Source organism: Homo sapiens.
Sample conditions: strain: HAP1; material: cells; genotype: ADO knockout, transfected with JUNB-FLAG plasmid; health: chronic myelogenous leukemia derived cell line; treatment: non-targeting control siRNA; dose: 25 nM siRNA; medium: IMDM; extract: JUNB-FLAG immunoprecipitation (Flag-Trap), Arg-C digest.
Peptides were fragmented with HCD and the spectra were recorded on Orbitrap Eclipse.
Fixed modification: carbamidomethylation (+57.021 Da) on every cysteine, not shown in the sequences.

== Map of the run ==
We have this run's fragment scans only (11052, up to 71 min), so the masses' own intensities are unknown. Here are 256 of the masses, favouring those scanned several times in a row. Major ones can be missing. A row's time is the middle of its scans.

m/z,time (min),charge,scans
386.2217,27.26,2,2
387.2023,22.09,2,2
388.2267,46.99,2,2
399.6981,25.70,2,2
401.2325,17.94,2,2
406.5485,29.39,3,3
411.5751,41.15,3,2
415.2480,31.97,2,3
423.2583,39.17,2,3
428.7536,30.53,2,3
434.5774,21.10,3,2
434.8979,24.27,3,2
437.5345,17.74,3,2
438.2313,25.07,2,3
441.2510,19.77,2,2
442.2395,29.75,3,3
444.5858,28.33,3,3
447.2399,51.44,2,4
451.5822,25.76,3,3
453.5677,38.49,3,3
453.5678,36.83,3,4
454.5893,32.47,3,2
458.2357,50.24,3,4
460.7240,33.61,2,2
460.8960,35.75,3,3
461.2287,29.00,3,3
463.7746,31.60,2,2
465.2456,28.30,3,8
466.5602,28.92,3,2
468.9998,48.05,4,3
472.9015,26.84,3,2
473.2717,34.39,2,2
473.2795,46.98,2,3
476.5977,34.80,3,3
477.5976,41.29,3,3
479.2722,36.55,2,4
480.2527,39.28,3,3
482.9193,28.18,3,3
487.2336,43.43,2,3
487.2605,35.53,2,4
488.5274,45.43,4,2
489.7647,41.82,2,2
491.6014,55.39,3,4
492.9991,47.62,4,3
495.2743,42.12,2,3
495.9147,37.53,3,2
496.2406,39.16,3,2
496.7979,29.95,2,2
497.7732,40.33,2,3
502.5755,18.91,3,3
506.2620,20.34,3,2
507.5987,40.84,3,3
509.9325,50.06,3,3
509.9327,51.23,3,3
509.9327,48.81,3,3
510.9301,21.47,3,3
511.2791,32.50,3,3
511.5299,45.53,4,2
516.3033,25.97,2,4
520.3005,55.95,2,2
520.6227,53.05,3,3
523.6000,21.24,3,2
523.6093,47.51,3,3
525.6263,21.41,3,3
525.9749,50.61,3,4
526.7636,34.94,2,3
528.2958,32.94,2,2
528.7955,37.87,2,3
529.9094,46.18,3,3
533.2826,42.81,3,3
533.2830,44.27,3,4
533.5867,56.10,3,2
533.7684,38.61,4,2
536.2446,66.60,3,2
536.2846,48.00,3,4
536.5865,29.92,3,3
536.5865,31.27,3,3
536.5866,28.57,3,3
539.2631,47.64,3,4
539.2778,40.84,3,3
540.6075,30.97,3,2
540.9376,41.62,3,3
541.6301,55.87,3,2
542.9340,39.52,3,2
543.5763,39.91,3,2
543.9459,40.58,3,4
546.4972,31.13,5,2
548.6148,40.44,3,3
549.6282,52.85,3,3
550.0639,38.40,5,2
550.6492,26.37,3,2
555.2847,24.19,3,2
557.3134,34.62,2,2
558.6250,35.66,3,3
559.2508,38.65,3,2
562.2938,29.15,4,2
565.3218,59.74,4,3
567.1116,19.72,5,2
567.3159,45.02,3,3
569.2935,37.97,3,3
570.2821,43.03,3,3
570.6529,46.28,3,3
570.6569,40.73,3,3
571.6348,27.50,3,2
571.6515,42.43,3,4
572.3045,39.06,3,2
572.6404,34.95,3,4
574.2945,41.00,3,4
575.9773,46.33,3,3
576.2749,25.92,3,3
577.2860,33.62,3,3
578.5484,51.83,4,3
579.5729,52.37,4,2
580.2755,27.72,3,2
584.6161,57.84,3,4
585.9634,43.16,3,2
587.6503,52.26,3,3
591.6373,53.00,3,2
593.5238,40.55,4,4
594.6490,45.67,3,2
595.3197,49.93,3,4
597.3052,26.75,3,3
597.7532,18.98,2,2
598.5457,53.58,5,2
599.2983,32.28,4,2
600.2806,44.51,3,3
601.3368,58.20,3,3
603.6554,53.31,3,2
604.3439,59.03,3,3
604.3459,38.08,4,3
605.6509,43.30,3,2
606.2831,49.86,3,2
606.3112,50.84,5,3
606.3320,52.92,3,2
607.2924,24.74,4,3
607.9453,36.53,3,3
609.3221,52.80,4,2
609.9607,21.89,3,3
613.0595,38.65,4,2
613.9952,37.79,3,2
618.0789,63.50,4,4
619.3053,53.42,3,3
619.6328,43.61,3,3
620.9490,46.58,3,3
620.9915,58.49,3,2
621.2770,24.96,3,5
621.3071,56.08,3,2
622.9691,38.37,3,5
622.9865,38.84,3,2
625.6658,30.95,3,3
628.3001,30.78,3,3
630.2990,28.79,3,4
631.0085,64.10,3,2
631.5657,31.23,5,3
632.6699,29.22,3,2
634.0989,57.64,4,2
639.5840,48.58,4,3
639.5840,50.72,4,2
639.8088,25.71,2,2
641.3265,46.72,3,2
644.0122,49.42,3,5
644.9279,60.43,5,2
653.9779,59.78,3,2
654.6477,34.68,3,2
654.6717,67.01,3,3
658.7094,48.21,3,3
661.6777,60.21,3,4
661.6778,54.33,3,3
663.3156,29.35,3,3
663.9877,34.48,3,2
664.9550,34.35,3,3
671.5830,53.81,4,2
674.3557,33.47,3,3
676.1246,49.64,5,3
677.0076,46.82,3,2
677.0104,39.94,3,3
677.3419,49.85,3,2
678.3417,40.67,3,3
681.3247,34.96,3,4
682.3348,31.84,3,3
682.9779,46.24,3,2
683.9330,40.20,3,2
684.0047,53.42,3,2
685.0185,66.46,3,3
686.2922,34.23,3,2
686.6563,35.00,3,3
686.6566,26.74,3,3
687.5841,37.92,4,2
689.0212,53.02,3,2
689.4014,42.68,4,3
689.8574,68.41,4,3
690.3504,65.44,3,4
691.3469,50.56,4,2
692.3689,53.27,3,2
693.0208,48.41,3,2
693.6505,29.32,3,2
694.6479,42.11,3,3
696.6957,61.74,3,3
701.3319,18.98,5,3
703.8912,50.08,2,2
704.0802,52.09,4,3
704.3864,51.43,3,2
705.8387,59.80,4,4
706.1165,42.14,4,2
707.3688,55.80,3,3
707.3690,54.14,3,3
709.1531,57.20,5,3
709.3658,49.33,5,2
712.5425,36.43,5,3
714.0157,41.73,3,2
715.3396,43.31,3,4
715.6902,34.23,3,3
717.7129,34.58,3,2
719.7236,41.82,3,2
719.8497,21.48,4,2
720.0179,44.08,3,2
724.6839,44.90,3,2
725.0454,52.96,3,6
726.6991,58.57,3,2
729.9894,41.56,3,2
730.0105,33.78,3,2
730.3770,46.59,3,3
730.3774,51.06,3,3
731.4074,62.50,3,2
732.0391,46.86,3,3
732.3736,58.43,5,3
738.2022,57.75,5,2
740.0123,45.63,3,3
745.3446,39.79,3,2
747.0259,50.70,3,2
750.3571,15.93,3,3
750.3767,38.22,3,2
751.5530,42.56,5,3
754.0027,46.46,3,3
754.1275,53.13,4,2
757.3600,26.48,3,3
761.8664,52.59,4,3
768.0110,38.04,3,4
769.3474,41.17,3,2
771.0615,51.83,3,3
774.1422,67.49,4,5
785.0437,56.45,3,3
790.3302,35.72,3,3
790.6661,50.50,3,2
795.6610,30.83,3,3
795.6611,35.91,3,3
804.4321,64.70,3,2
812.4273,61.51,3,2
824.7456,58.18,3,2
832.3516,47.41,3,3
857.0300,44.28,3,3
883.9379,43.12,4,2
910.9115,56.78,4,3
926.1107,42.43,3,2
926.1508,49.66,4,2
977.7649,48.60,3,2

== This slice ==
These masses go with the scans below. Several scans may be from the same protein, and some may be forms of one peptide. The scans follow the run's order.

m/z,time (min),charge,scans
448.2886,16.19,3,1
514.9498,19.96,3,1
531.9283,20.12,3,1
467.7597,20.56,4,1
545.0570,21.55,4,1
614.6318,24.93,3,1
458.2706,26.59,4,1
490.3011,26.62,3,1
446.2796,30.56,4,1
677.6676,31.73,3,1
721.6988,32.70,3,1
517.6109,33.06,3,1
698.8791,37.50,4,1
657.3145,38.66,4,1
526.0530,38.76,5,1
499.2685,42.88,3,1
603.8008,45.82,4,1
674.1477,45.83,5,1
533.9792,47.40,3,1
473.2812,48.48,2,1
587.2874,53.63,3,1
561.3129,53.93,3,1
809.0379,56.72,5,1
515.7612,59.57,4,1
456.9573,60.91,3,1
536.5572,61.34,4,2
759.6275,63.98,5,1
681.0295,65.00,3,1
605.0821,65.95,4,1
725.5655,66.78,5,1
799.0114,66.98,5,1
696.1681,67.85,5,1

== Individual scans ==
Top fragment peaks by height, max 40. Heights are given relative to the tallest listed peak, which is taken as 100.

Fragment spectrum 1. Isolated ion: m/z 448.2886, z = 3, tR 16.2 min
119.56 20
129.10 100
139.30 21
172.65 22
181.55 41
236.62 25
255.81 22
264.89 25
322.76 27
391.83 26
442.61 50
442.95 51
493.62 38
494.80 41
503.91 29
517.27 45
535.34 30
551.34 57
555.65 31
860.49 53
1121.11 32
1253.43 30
Proposed peptide: KLKKSKPASTVR
Est. probability: 0.60
Next best: none
Source protein: HEAT repeat-containing protein 4 (HEATR4, Q86WZ0), if the peptide is right
Matched peaks:
442.61: precursor-NH3+++
442.95: precursor-NH3+++ iso1
535.34: b10++
551.34: y10++

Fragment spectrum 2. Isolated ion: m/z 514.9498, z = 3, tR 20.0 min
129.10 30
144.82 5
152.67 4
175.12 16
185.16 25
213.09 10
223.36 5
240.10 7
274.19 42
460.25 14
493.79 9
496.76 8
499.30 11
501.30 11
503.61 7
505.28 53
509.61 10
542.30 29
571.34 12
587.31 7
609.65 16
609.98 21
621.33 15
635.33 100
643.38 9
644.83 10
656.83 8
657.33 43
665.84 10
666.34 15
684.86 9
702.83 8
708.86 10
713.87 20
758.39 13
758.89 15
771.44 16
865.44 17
Proposed peptide: VLGVRREASDGEVR
Est. probability: 0.90
Next best: none
Source protein: DnaJ homolog subfamily C member 9 (DNAJC9, Q8WXX5)
Matched peaks:
175.12: y1+
185.16: a2+
274.19: y2+
460.25: y4+
542.30: b10++
635.33: b12++
657.33: y12-NH3++
713.87: y13-NH3++

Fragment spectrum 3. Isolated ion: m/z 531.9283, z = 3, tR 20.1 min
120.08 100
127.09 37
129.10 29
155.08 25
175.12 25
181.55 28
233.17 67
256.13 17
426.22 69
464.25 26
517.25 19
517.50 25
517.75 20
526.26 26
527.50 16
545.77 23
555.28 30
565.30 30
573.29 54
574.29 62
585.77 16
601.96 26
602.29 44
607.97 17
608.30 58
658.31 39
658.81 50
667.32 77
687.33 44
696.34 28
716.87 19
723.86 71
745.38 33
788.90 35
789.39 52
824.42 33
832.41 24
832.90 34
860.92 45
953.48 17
Proposed peptide: FLENHEKMTSTTR
Est. probability: 0.99
Next best: none
Source protein: Pre-mRNA-processing factor 40 homolog A (PRPF40A, O75400)
Matched peaks:
120.08: immonium F
175.12: y1+
233.17: a2+
464.25: y4+
526.26: precursor-NH3+++
545.77: y9++
565.30: y5+
658.31: y11-H2O++
658.81: y11-NH3++
667.32: y11++
696.34: y6+
723.86: y12++
824.42: y7+
953.48: y8+

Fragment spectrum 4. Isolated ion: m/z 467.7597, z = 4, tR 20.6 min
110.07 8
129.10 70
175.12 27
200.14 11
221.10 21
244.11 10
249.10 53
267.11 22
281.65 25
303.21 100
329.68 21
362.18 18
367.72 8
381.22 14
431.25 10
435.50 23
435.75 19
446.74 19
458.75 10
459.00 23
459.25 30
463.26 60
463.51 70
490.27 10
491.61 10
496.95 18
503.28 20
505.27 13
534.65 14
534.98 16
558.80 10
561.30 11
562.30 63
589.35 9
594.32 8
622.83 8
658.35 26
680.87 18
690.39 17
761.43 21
Proposed peptide: EHIKVQQLMAKGSDKR
Est. probability: 0.99
Next best: none
Source protein: Eukaryotic translation initiation factor 4 gamma 1 (EIF4G1, Q04637)
Matched peaks:
110.07: immonium H
175.12: y1+
200.14: internal AK
249.10: b2-H2O+
267.11: b2+
281.65: y5++
303.21: y2+
362.18: b3-H2O+
381.22: y7++
435.50: y15++++
435.75: y15++++ iso1
446.74: y8++
463.26: precursor-H2O++++
463.51: precursor-NH3++++
496.95: y13+++
503.28: y9++
505.27: y4+
534.65: y14+++
534.98: y14+++ iso1
558.80: y10-NH3++
562.30: y5+
589.35: b5-H2O+
622.83: y11-NH3++
680.87: y12++
690.39: y6+
761.43: y7+

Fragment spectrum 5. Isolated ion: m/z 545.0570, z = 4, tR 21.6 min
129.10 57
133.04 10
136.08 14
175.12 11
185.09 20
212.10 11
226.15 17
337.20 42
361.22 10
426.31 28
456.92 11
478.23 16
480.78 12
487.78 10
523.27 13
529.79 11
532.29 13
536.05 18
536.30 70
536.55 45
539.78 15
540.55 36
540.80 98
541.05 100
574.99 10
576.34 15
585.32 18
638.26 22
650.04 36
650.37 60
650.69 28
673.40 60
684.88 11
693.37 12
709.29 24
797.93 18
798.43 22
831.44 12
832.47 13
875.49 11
Proposed peptide: QTPKKPEAKFFTTPSKSVR
Est. probability: 0.99
Next best: none
Source protein: Ribosomal L1 domain-containing protein 1 (RSL1D1, O76021)
Matched peaks:
175.12: y1+
212.10: b2-H2O+
337.20: y6++
361.22: y3+
456.92: y12+++
487.78: y17++++
532.29: y14+++
540.55: precursor-H2O++++
540.80: precursor-NH3++++
541.05: precursor-NH3++++ iso1
574.99: y15+++
576.34: y5+
585.32: y10++
650.04: y17+++
673.40: y6+
684.88: y12++
693.37: b12-H2O++
797.93: y14++
798.43: y14++ iso1
875.49: y8+

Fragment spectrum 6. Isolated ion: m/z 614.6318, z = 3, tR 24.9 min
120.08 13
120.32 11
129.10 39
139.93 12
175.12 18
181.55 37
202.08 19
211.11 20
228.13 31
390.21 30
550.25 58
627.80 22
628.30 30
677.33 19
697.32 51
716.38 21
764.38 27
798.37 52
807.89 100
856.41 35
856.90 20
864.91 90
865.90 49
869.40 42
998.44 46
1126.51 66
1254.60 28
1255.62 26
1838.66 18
Proposed peptide: INSSSVKQEATFCSQR
Est. probability: 0.99
Next best: none
Source protein: Anillin (ANLN, Q9NQW6)
Matched peaks:
120.08: immonium F
175.12: y1+
202.08: internal NS
211.11: b2-NH3+
228.13: b2+
390.21: y3+
550.25: y4+
627.80: y10++
628.30: y10++ iso1
677.33: y11++
697.32: y5+
716.38: b7+
764.38: y13++
798.37: y6+
807.89: y14++
856.41: y15-NH3++
864.91: y15++
869.40: y7+
998.44: y8+
1126.51: y9+
1254.60: y10+

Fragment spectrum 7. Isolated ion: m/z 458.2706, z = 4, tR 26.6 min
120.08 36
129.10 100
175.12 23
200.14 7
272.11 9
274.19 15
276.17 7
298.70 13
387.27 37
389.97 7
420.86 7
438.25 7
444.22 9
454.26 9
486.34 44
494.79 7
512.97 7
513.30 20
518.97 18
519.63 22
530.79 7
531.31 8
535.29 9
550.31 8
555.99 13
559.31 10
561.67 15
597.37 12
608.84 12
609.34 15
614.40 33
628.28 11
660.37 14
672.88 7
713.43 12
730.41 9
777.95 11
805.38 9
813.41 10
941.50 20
Proposed peptide: FKETERPSIKQVIVR
Est. probability: 0.99
Next best: none
Source protein: Anillin (ANLN, Q9NQW6)
Matched peaks:
120.08: immonium F
175.12: y1+
274.19: y2+
276.17: b2+
387.27: y3+
486.34: y4+
518.97: y13+++
519.63: b13+++
561.67: y14+++
597.37: y5-NH3+
608.84: b10++
609.34: b10++ iso1
614.40: y5+
713.43: y12++
777.95: y13++

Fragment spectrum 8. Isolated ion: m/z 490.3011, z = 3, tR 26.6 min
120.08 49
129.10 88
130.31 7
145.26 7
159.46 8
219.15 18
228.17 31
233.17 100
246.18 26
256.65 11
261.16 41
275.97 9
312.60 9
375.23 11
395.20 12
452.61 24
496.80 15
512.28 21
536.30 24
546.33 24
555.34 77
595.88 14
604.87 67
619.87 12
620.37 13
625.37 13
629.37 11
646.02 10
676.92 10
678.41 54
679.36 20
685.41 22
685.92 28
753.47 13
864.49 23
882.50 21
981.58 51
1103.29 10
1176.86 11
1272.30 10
Proposed peptide: LFVKVEKIHEKV
Est. probability: 0.99
Next best: none
Source protein: Cytoskeleton-associated protein 4 (CKAP4, Q07065)
Matched peaks:
120.08: immonium F
228.17: y2-H2O+
233.17: a2+
246.18: y2+
256.65: y4++
261.16: b2+
375.23: y3+
395.20: internal HEK
452.61: y11+++
512.28: y4+
546.33: y9-H2O++
555.34: y9++
604.87: y10++
625.37: y5+
678.41: y11++
753.47: y6+
864.49: y7-H2O+
882.50: y7+
981.58: y8+

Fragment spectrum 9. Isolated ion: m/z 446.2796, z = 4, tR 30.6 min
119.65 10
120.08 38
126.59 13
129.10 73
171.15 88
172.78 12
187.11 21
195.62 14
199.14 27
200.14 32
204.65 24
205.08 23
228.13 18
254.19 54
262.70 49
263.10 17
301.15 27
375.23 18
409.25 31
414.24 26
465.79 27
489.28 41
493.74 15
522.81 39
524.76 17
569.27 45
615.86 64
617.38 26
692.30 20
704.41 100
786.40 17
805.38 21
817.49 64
Proposed peptide: KKVPVSVNLLSKNLSR
Est. probability: 0.99
Next best: none
Source protein: Ribosomal L1 domain-containing protein 1 (RSL1D1, O76021)
Matched peaks:
129.10: b2++
187.11: internal VS
200.14: internal NL-CO
228.13: internal NL
301.15: internal SVN
375.23: y3+
409.25: y7++
414.24: internal SVNL
465.79: y8++
489.28: y4+
522.81: y9++
615.86: y11++
617.38: y5+
704.41: y6+
817.49: y7+

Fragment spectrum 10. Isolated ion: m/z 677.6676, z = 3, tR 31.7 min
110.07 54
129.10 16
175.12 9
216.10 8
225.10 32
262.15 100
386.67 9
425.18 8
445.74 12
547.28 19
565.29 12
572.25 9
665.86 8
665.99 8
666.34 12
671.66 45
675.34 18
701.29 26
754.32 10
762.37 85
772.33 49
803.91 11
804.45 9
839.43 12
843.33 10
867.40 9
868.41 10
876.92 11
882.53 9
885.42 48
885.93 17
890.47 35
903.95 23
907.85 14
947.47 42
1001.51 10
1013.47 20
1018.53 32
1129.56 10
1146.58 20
Proposed peptide: HSEAFEALQQKSQGLDSR
Est. probability: 0.99
Next best: none
Source protein: Cytoskeleton-associated protein 4 (CKAP4, Q07065)
Matched peaks:
110.07: immonium H
175.12: y1+
216.10: internal SQ
225.10: b2+
262.15: y2+
386.67: b7++
425.18: b4+
445.74: y8++
547.28: y5+
565.29: y10-NH3++
572.25: b5+
665.86: y12++
671.66: precursor-H2O+++
675.34: y6+
701.29: b6+
754.32: b7-H2O+
762.37: y7+
772.33: b7+
803.91: y14++
839.43: y15++
867.40: b8-H2O+
868.41: b8-H2O+ iso1
876.92: b16-NH3++
885.42: b8+
890.47: y8+
903.95: y16++
947.47: y17++
1001.51: y9-NH3+
1013.47: b9+
1018.53: y9+
1129.56: y10-NH3+
1146.58: y10+

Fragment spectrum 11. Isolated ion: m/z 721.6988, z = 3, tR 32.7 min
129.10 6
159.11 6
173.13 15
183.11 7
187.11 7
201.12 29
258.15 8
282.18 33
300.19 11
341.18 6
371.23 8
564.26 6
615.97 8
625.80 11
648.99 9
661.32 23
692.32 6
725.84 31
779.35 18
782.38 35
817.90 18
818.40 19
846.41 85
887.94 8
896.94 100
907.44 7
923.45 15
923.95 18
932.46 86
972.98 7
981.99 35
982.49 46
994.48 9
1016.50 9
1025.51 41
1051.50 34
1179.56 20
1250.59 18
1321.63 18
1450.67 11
Proposed peptide: ISVATGALEAAQGSKSQCQTR
Est. probability: 0.99
Next best: none
Source protein: Host cell factor 1 (HCFC1, P51610)
Matched peaks:
159.11: internal SV-CO
173.13: a2+
183.11: b2-H2O+
187.11: internal SV
201.12: b2+
258.15: internal SVA
282.18: b3-H2O+
300.19: b3+
371.23: b4+
564.26: y4+
625.80: y11++
661.32: y12++
692.32: y5+
725.84: y13++
779.35: y6+
782.38: y14++
817.90: y15++
818.40: y15++ iso1
846.41: y16++
887.94: y17-H2O++
896.94: y17++
907.44: y7+
923.45: y18-H2O++
923.95: y18-NH3++
932.46: y18++
972.98: y19-H2O++
981.99: y19++
982.49: y19++ iso1
994.48: y8+
1016.50: y20-H2O++
1025.51: y20++
1051.50: y9+
1179.56: y10+
1250.59: y11+
1321.63: y12+
1450.67: y13+

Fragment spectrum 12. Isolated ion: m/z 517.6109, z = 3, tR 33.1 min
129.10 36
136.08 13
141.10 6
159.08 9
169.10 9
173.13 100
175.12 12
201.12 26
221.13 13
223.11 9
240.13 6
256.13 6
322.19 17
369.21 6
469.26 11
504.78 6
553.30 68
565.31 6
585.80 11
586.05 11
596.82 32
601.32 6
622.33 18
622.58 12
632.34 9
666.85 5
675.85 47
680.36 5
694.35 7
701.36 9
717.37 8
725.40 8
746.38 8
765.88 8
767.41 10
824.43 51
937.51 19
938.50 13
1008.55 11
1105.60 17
Proposed peptide: SLSASPALGSTKEFR
Est. probability: 0.99
Next best: none
Source protein: NAD kinase (NADK, O95544)
Matched peaks:
141.10: internal PA-CO
159.08: internal SA
169.10: internal PA
173.13: a2+
175.12: y1+
201.12: b2+
256.13: internal ASP
322.19: y2+
469.26: y8++
504.78: y9++
553.30: y10++
596.82: y11++
632.34: y12++
666.85: y13-H2O++
675.85: y13++
767.41: y6+
824.43: y7+
937.51: y8+
1008.55: y9+
1105.60: y10+

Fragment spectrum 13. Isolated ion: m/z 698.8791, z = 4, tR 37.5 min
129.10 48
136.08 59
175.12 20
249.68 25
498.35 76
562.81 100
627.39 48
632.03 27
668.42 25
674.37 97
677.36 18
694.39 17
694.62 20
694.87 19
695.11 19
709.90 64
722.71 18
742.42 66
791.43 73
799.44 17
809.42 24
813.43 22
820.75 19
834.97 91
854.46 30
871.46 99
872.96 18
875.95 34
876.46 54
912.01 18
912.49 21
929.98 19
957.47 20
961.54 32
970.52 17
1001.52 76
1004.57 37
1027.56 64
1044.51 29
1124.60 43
Proposed peptide: RIFQEPTEPKTKAAAPGVEDEPLLR
Est. probability: 0.90
Next best: none
Source protein: Ribonucleoside-diphosphate reductase subunit M2 (RRM2, P31350)
Matched peaks:
175.12: y1+
249.68: y4++
498.35: y4+
562.81: y10++
627.39: y5+
674.37: b5+
694.39: precursor-H2O++++
722.71: b20+++
742.42: y6+
799.44: b14++
834.97: b15++
854.46: b7-H2O+
871.46: y7+
912.01: b17++
961.54: b18++
970.52: y8+
1001.52: b8+
1027.56: y9+
1124.60: y10+

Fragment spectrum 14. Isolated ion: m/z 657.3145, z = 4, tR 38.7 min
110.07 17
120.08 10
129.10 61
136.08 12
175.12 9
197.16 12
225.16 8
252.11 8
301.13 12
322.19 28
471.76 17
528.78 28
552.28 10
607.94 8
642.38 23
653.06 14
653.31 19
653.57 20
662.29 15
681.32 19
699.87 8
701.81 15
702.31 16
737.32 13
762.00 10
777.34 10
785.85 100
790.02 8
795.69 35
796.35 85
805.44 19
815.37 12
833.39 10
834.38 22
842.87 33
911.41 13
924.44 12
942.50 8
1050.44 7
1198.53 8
Proposed peptide: KLTALDYHNPAGFNCKDETEFR
Est. probability: 0.99
Next best: none
Source protein: RNA transcription, translation and transport factor protein (RTRAF, Q9Y224)
Matched peaks:
110.07: immonium H
120.08: immonium F
136.08: immonium Y
175.12: y1+
225.16: b2-NH3+
252.11: internal HN
301.13: internal YH
322.19: y2+
471.76: b8++
528.78: b9++
552.28: y4+
607.94: y15+++
642.38: b6+
653.06: precursor-NH3++++
653.31: precursor-NH3++++ iso1
653.57: precursor-NH3++++ iso2
662.29: y16+++
681.32: y5+
701.81: y11++
702.31: y11++ iso1
737.32: y12++
762.00: y19+++
777.34: y13-NH3++
785.85: y13++
795.69: y20+++
796.35: y6+
805.44: b7+
833.39: y21+++
842.87: y14++
911.41: y15++
924.44: y7+
942.50: b8+
1050.44: y17++
1198.53: y9+

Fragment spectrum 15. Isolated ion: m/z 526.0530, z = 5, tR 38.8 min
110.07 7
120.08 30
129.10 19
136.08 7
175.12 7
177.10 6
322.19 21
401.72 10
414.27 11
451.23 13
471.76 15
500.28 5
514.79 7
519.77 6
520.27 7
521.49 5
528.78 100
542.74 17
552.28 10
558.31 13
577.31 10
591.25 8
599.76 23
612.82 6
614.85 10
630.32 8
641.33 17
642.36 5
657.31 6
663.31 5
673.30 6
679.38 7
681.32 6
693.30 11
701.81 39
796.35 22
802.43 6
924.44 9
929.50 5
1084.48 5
Same neutral mass as scan 14, at another charge and at about the same time. The peaks in common include scan 14's b9++, y1+, y2+, y4+, y5+, y6+, y7+ and y11++.
Proposed peptide: KLTALDYHNPAGFNCKDETEFR
Est. probability: 0.99
Next best: none
Source protein: RNA transcription, translation and transport factor protein (RTRAF, Q9Y224)
Matched peaks:
110.07: immonium H
120.08: immonium F
136.08: immonium Y
175.12: y1+
322.19: y2+
414.27: b4+
451.23: y3+
471.76: b8++
519.77: b9-H2O++
520.27: b9-NH3++
528.78: b9++
542.74: y8++
552.28: y4+
577.31: b10++
591.25: y9-NH3++
599.76: y9++
612.82: b11++
641.33: b12++
657.31: precursor++++
663.31: y5-H2O+
673.30: y10++
681.32: y5+
693.30: y11-NH3++
701.81: y11++
796.35: y6+
924.44: y7+
1084.48: y8+

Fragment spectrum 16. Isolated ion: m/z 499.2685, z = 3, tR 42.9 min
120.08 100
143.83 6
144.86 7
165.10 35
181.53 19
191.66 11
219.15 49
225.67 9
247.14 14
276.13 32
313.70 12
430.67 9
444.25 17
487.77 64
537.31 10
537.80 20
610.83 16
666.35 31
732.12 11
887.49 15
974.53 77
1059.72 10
Proposed peptide: FQFVSGADEKVLR
Est. probability: 0.90
Next best: none
Source protein: Elongator complex protein 2 (ELP2, Q6IA86)
Matched peaks:
120.08: immonium F
219.15: internal FV-CO
247.14: internal FV
276.13: b2+
313.70: y5-H2O++
444.25: y8++
487.77: y9++
537.31: y10++
610.83: y11++
666.35: y12-NH3++
887.49: y8+
974.53: y9+

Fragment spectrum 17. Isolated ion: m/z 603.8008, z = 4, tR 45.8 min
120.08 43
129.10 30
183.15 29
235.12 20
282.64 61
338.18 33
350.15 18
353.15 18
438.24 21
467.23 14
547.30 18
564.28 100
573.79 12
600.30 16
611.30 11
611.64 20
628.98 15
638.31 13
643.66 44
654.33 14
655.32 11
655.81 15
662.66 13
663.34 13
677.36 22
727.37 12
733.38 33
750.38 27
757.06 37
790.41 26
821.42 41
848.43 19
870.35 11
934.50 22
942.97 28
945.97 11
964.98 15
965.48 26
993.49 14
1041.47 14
Proposed peptide: EGSPIPHDPEFGSKLASVPEYR
Est. probability: 0.99
Next best: none
Source protein: Forkhead box protein K1 (FOXK1, P85037)
Matched peaks:
120.08: immonium F
235.12: internal PH
282.64: y4++
338.18: y2+
350.15: internal PHD
353.15: b4-H2O+
467.23: y3+
564.28: y4+
611.30: y16+++
611.64: y16+++ iso1
643.66: y17+++
663.34: y5+
677.36: y12++
750.38: y6+
790.41: y14++
821.42: y7+
934.50: y8+
964.98: y17++
965.48: y17++ iso1
1041.47: b10-H2O+

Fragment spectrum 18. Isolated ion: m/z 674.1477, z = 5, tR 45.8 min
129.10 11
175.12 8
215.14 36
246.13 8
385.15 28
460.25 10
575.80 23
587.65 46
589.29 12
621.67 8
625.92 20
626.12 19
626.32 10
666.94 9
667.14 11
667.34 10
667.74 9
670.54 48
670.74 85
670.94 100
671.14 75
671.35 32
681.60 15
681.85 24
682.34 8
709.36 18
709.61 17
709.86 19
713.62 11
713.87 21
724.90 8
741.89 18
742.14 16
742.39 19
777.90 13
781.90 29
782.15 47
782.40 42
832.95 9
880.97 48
Proposed peptide: EICLQSQSKDKSTTPGGTGIKPFLERFGER
Est. probability: 0.60
Next best: none
Source protein: Anillin (ANLN, Q9NQW6), if the peptide is right
Matched peaks:
175.12: y1+
215.14: a2+
385.15: b3-H2O+
575.80: y9++
587.65: y16+++
670.54: precursor-H2O^5
670.74: precursor-NH3^5
670.94: precursor-NH3^5 iso1
671.14: precursor-NH3^5 iso2
671.35: precursor-NH3^5 iso3
724.90: y12++
880.97: y16++

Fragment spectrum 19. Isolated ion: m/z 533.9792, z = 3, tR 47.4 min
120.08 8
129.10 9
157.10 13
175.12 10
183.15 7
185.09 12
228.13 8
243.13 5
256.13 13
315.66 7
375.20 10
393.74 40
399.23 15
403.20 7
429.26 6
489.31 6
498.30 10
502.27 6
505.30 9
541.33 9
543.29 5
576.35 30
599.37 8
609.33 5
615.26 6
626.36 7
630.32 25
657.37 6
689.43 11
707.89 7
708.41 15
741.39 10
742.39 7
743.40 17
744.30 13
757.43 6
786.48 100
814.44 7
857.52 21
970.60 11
Proposed peptide: SPAFVQLAPLSSKVR
Est. probability: 0.98
Next best: none
Source protein: Host cell factor 1 (HCFC1, P51610)
Matched peaks:
120.08: immonium F
157.10: a2+
175.12: y1+
185.09: b2+
228.13: a3+
256.13: b3+
375.20: a4+
393.74: y7++
403.20: b4+
429.26: y8++
489.31: y4+
502.27: b5+
541.33: y10-NH3++
543.29: internal PAFVQ
576.35: y5+
599.37: y11++
630.32: b6+
689.43: y6+
743.40: b7+
786.48: y7+
814.44: b8+
857.52: y8+
970.60: y9+

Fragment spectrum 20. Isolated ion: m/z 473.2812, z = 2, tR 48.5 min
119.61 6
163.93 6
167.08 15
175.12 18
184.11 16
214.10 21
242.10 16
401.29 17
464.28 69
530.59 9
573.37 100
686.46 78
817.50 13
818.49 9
Proposed peptide: QMITALLR
Est. probability: 0.99
Next best: none
Source protein: Ankyrin repeat domain-containing protein 13C (ANKRD13C, Q8N6S4)
Matched peaks:
175.12: y1+
242.10: b2-H2O+
401.29: y3+
464.28: precursor-H2O++
573.37: y5+
686.46: y6+
817.50: y7+

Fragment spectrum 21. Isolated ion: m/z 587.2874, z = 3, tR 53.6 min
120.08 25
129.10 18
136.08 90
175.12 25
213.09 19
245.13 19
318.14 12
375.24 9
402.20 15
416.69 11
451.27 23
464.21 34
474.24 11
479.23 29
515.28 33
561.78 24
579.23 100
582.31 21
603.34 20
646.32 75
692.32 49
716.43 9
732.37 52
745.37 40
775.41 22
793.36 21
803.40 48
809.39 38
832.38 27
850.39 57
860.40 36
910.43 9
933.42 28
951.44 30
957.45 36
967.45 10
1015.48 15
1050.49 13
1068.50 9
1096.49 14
Proposed peptide: GLRFEEAPDYMYLR
Est. probability: 0.99
Next best: none
Source protein: Casein kinase I isoform alpha (CSNK1A1, P48729)
Matched peaks:
120.08: immonium F
136.08: immonium Y
175.12: y1+
213.09: internal PD
451.27: y3+
479.23: y7++
582.31: y4+
732.37: b6+
745.37: y5+
775.41: a7+
793.36: b13++
803.40: b7+
860.40: y6+
957.45: y7+
1015.48: b9+

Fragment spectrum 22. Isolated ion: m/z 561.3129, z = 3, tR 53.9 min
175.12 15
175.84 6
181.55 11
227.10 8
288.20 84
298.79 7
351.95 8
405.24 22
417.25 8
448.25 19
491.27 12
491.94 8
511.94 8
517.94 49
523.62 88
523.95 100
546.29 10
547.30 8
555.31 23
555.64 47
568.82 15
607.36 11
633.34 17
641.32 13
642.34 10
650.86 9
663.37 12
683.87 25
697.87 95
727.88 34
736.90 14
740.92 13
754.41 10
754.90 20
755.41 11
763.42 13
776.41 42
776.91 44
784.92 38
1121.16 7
Proposed peptide: LPEEIRRLEEELR
Est. probability: 0.99
Next best: none
Source protein: Cytoskeleton-associated protein 4 (CKAP4, Q07065)
Matched peaks:
175.12: y1+
227.10: internal PE
288.20: y2+
417.25: y3+
448.25: y10+++
491.27: y11+++
523.62: y12+++
523.95: y12+++ iso1
546.29: y4+
555.31: precursor-H2O+++
555.64: precursor-NH3+++
568.82: b9++
607.36: y9++
633.34: b10++
663.37: y10-NH3++
697.87: b11++
727.88: y11-NH3++
754.41: b12++
776.41: y12-NH3++
776.91: y12-NH3++ iso1
784.92: y12++

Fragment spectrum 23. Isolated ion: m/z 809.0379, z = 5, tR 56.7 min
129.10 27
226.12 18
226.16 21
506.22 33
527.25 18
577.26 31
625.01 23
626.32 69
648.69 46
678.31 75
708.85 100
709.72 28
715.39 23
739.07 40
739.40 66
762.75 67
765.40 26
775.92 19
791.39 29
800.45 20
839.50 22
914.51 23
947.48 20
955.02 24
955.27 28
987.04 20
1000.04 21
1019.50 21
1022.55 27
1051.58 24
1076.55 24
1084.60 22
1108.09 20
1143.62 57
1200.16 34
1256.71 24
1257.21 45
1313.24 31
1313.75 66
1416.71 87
Proposed peptide: unidentified

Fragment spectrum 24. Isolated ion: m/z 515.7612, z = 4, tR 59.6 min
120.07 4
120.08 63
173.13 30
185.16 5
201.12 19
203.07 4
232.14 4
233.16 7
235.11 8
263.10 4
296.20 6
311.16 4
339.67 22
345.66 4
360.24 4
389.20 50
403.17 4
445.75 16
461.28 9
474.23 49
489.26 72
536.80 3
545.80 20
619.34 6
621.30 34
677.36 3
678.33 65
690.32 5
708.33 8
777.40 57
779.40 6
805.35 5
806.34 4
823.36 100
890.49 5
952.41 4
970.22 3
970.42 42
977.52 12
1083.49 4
Proposed peptide: RTTDFSDFLSIVGCTKGR
Est. probability: 0.99
Next best: none
Source protein: Cysteine and histidine-rich domain-containing protein 1 (CHORDC1, Q9UHD1)
Matched peaks:
120.08: immonium F
173.13: internal LS-CO
201.12: internal LS
203.07: internal SD
232.14: y2+
235.11: internal FS
263.10: internal DF
339.67: y6++
345.66: b6-H2O++
360.24: y3+
389.20: y7++
403.17: b7-H2O++
445.75: y8++
461.28: y4+
474.23: b4+
489.26: y9++
536.80: y10-H2O++
545.80: y10++
619.34: y11++
621.30: b5+
678.33: y6+
690.32: b6-H2O+
708.33: b6+
777.40: y7+
805.35: b7-H2O+
806.34: b7-NH3+
823.36: b7+
890.49: y8+
952.41: b8-H2O+
970.42: b8+
977.52: y9+

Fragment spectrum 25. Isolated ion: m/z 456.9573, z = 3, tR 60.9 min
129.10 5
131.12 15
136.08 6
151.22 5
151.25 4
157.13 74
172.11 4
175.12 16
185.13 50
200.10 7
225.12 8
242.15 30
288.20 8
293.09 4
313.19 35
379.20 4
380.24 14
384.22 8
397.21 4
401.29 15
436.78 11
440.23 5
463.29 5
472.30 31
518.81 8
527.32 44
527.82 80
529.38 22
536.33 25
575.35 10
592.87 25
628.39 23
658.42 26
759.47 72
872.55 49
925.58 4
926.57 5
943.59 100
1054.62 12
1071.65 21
Proposed peptide: LALQALTEKLLR
Est. probability: 0.99
Next best: none
Source protein: Cytoskeleton-associated protein 4 (CKAP4, Q07065)
Matched peaks:
157.13: a2+
172.11: internal QA-CO
175.12: y1+
185.13: b2+
200.10: internal QA
242.15: internal LQ
288.20: y2+
313.19: internal ALQ
380.24: y6++
384.22: internal ALQA
401.29: y3+
436.78: y7++
463.29: y8-H2O++
472.30: y8++
527.32: y9-H2O++
527.82: y9-NH3++
529.38: y4+
536.33: y9++
592.87: y10++
628.39: y11++
658.42: y5+
759.47: y6+
872.55: y7+
925.58: y8-H2O+
926.57: y8-NH3+
943.59: y8+
1054.62: y9-NH3+
1071.65: y9+

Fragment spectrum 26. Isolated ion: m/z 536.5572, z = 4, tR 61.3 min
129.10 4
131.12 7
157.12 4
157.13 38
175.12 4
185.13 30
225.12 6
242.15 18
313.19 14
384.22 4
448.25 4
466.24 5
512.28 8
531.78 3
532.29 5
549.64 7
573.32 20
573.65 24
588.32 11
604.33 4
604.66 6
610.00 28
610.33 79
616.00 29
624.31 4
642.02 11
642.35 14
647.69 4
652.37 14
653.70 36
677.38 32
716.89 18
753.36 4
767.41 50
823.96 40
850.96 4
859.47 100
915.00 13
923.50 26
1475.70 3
Relative to scan 25, the neutral mass is about 774.35 Da heavier. Shared peaks include scan 25's b2+ and y1+. Moved by the same mass, divided by the ion's charge: scan 25's y6++ to 767.41 (y13++ here), y7++ to 823.96 (y14++ here), y8++ to 859.47 (y15++ here), y9++ to 923.50 (y16++ here).
Proposed peptide: LALQALTEKLLRSEESVSR
Est. probability: 0.99
Next best: none
Source protein: Cytoskeleton-associated protein 4 (CKAP4, Q07065)
Matched peaks:
157.13: a2+
175.12: y1+
185.13: b2+
242.15: internal LQ
313.19: internal ALQ
384.22: internal ALQA
448.25: y4+
531.78: y9++
549.64: y14+++
573.32: y15+++
573.65: y15+++ iso1
588.32: y10++
616.00: y16+++
652.37: y11++
653.70: y17+++
677.38: y18+++
716.89: y12++
767.41: y13++
823.96: y14++
850.96: y15-NH3++
859.47: y15++
915.00: y16-NH3++
923.50: y16++

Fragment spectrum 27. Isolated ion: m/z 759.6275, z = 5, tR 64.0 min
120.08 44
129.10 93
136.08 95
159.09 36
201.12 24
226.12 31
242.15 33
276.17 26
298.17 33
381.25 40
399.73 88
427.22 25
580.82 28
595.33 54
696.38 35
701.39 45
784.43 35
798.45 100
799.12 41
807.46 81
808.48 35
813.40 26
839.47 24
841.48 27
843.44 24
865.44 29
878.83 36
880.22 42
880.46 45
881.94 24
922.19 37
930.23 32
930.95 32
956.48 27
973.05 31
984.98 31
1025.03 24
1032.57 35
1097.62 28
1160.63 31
Proposed peptide: VPLAPITDPQQLQLSPLKGLSLVDKENTPPALSGTR
Est. probability: 0.60
Next best: none
Source protein: Ribonucleoside-diphosphate reductase subunit M2 (RRM2, P31350), if the peptide is right
Matched peaks:
276.17: y2+
381.25: b4+
399.73: y8++
701.39: y7+
798.45: y8+
807.46: b8+
878.83: y25+++
1032.57: b10+
1160.63: b11+

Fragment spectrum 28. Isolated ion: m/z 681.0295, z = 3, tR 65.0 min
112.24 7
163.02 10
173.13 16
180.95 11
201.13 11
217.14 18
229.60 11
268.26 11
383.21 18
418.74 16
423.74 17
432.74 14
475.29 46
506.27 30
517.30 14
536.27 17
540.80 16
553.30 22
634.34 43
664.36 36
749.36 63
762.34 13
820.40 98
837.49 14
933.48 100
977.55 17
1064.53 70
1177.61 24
Proposed peptide: RFTMKTVLMLADQMISR
Est. probability: 0.99
Next best: none
Source protein: Casein kinase I isoform alpha (CSNK1A1, P48729) (or a close relative)
Matched peaks:
173.13: internal TV-CO
201.13: internal TV
383.21: b6++
423.74: b7-H2O++
432.74: b7++
506.27: y4+
536.27: b4+
634.34: y5+
664.36: b5+
749.36: y6+
820.40: y7+
933.48: y8+
977.55: b8+
1064.53: y9+
1177.61: y10+

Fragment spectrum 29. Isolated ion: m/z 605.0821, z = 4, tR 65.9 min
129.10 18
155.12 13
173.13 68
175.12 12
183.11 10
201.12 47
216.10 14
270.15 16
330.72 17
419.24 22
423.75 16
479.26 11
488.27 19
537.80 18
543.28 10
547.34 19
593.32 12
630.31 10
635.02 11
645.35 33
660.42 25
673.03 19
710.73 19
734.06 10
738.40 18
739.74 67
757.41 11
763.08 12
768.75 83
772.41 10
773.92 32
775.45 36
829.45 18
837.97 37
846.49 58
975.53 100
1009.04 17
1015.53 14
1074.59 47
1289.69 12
Proposed peptide: LSSLDNLKASVSQVEADLKMLR
Est. probability: 0.99
Next best: none
Source protein: Cytoskeleton-associated protein 4 (CKAP4, Q07065)
Matched peaks:
173.13: a2+
175.12: y1+
183.11: b2-H2O+
201.12: b2+
216.10: internal SQ
270.15: b3-H2O+
330.72: y5++
419.24: y3+
423.75: y7++
479.26: y8-H2O++
488.27: y8++
537.80: y9++
547.34: y4+
593.32: y10-NH3++
630.31: b6+
645.35: y11++
660.42: y5+
673.03: y18+++
710.73: y19+++
738.40: y13++
739.74: y20+++
768.75: y21+++
773.92: y14++
775.45: y6+
837.97: y15++
846.49: y7+
975.53: y8+
1009.04: y18++
1074.59: y9+
1289.69: y11+

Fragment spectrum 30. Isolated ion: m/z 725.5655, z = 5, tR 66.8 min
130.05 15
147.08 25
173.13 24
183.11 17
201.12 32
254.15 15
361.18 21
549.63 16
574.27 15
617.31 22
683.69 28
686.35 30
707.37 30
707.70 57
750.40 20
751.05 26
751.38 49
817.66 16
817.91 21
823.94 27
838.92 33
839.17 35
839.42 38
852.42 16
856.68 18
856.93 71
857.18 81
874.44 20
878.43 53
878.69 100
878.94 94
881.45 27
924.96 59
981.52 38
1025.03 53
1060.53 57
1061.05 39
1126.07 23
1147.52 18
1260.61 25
Proposed peptide: ISASSATRELDELMASLSDFKIQGLEQRADGER
Est. probability: 0.90
Next best: none
Source protein: Paxillin (PXN, P49023)
Matched peaks:
173.13: a2+
183.11: b2-H2O+
201.12: b2+
254.15: b3-H2O+
361.18: y3+
549.63: y14+++
683.69: y18+++
686.35: y12++
707.37: y19+++
707.70: y19+++ iso1
750.40: y13++
751.05: y20+++
751.38: y20+++ iso1
823.94: y14++
881.45: y15++
924.96: y16++
981.52: y17++
1025.03: y18++
1060.53: y19++
1126.07: y20++
1260.61: b12+

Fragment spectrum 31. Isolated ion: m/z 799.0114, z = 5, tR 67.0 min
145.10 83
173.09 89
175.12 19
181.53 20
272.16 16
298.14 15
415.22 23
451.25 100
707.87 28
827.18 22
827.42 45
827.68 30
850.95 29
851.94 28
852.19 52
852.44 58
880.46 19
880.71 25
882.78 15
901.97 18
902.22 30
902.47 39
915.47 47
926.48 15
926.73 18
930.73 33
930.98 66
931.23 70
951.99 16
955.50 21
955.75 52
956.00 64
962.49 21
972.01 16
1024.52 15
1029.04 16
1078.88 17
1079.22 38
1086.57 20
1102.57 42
Proposed peptide: TAVDSLVAYSVKIETNENNLESAKGLLDDLRNDLDR
Est. probability: 0.90
Next best: none
Source protein: Cytoskeleton-associated protein 4 (CKAP4, Q07065)
Matched peaks:
145.10: a2+
173.09: b2+
175.12: y1+
272.16: b3+
415.22: internal VDSL
451.25: y7++
707.87: y12++
850.95: y15++
901.97: b17-H2O++
902.47: b9-H2O+
915.47: y16++
962.49: y25+++
972.01: y17++
1024.52: y27+++
1029.04: y18++
1078.88: y28+++
1079.22: y28+++ iso1
1102.57: y29+++

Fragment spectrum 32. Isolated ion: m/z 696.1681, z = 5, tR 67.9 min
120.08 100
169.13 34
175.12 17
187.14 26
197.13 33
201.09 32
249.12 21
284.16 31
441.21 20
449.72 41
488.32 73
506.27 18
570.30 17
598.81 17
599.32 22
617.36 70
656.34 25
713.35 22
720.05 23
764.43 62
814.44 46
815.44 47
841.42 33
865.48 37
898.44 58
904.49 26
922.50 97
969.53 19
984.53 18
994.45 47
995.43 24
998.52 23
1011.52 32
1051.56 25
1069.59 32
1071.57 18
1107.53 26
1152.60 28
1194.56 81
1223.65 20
Proposed peptide: QREELGQGLQGVEQKVQSLQATFGTFESILR
Est. probability: 0.90
Next best: none
Source protein: Cytoskeleton-associated protein 4 (CKAP4, Q07065)
Matched peaks:
120.08: immonium F
175.12: y1+
249.12: internal TF
441.21: b8-NH3++
449.72: b8++
488.32: y4+
506.27: b9++
570.30: b10++
598.81: b11++
617.36: y5+
656.34: b5+
713.35: b6+
764.43: y6+
841.42: b7+
865.48: y7+
898.44: b8+
904.49: y8-H2O+
922.50: y8+
1011.52: b9+
1051.56: y9-H2O+
1069.59: y9+
1152.60: y10-H2O+
1223.65: y11-H2O+

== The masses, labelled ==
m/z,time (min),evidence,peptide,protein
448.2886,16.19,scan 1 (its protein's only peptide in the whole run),KLKKSKPASTVR (uncertain),"HEATR4, if the peptide is right (rests on one peptide)"
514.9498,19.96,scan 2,VLGVRREASDGEVR,DNAJC9
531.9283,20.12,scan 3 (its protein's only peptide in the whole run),FLENHEKMTSTTR,PRPF40A (rests on one peptide)
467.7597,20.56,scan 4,EHIKVQQLMAKGSDKR,EIF4G1
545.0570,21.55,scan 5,QTPKKPEAKFFTTPSKSVR,RSL1D1
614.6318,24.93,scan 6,INSSSVKQEATFCSQR,ANLN
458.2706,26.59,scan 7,FKETERPSIKQVIVR,ANLN
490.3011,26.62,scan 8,LFVKVEKIHEKV,CKAP4
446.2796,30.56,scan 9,KKVPVSVNLLSKNLSR,RSL1D1
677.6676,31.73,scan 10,HSEAFEALQQKSQGLDSR,CKAP4
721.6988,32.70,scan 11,ISVATGALEAAQGSKSQCQTR,HCFC1
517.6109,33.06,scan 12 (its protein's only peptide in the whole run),SLSASPALGSTKEFR,NADK (rests on one peptide)
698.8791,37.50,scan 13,RIFQEPTEPKTKAAAPGVEDEPLLR,RRM2
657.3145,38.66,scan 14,KLTALDYHNPAGFNCKDETEFR,RTRAF
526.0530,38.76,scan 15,KLTALDYHNPAGFNCKDETEFR,RTRAF
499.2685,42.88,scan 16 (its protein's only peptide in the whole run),FQFVSGADEKVLR,ELP2 (rests on one peptide)
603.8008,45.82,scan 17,EGSPIPHDPEFGSKLASVPEYR,FOXK1
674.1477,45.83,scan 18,EICLQSQSKDKSTTPGGTGIKPFLERFGER (uncertain),"ANLN, if the peptide is right"
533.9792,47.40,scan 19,SPAFVQLAPLSSKVR,HCFC1
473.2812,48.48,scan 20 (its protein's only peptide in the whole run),QMITALLR,ANKRD13C (rests on one peptide)
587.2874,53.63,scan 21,GLRFEEAPDYMYLR,CSNK1A1
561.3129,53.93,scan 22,LPEEIRRLEEELR,CKAP4
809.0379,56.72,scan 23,unknown,-
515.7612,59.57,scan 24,RTTDFSDFLSIVGCTKGR,CHORDC1
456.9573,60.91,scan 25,LALQALTEKLLR,CKAP4
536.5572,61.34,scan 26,LALQALTEKLLRSEESVSR,CKAP4
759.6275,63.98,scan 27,VPLAPITDPQQLQLSPLKGLSLVDKENTPPALSGTR (uncertain),"RRM2, if the peptide is right"
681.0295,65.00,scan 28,RFTMKTVLMLADQMISR,CSNK1A1 (or a close relative)
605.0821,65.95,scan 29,LSSLDNLKASVSQVEADLKMLR,CKAP4
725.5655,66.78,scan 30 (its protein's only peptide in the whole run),ISASSATRELDELMASLSDFKIQGLEQRADGER,PXN (rests on one peptide)
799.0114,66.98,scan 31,TAVDSLVAYSVKIETNENNLESAKGLLDDLRNDLDR,CKAP4
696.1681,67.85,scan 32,QREELGQGLQGVEQKVQSLQATFGTFESILR,CKAP4

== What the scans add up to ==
- Scans 5 and 9: 2 peptides of Ribosomal L1 domain-containing protein 1 (RSL1D1, O76021). These scans cover residues 177-192 and 453-471 of its 490 residues.
- Scans 6 and 7: 2 peptides of Anillin (ANLN, Q9NQW6). These scans cover residues 248-263 and 681-695 of its 1124 residues. Scan 18 may belong here too.
- Scans 8, 10, 22, 25, 26, 29, 31 and 32: 8 peptides of Cytoskeleton-associated protein 4 (CKAP4, Q07065). These scans cover residues 147-177, 347-378, 395-412 and 533-602 of its 602 residues.
- Scans 11 and 19: 2 peptides of Host cell factor 1 (HCFC1, P51610). These scans cover residues 1149-1169 and 1205-1219 of its 2035 residues.
- Scans 21 and 28: 2 peptides of Casein kinase I isoform alpha (CSNK1A1, P48729). These scans cover residues 107-123 and 265-278 of its 337 residues. 1 of the peptides could also come from a close relative.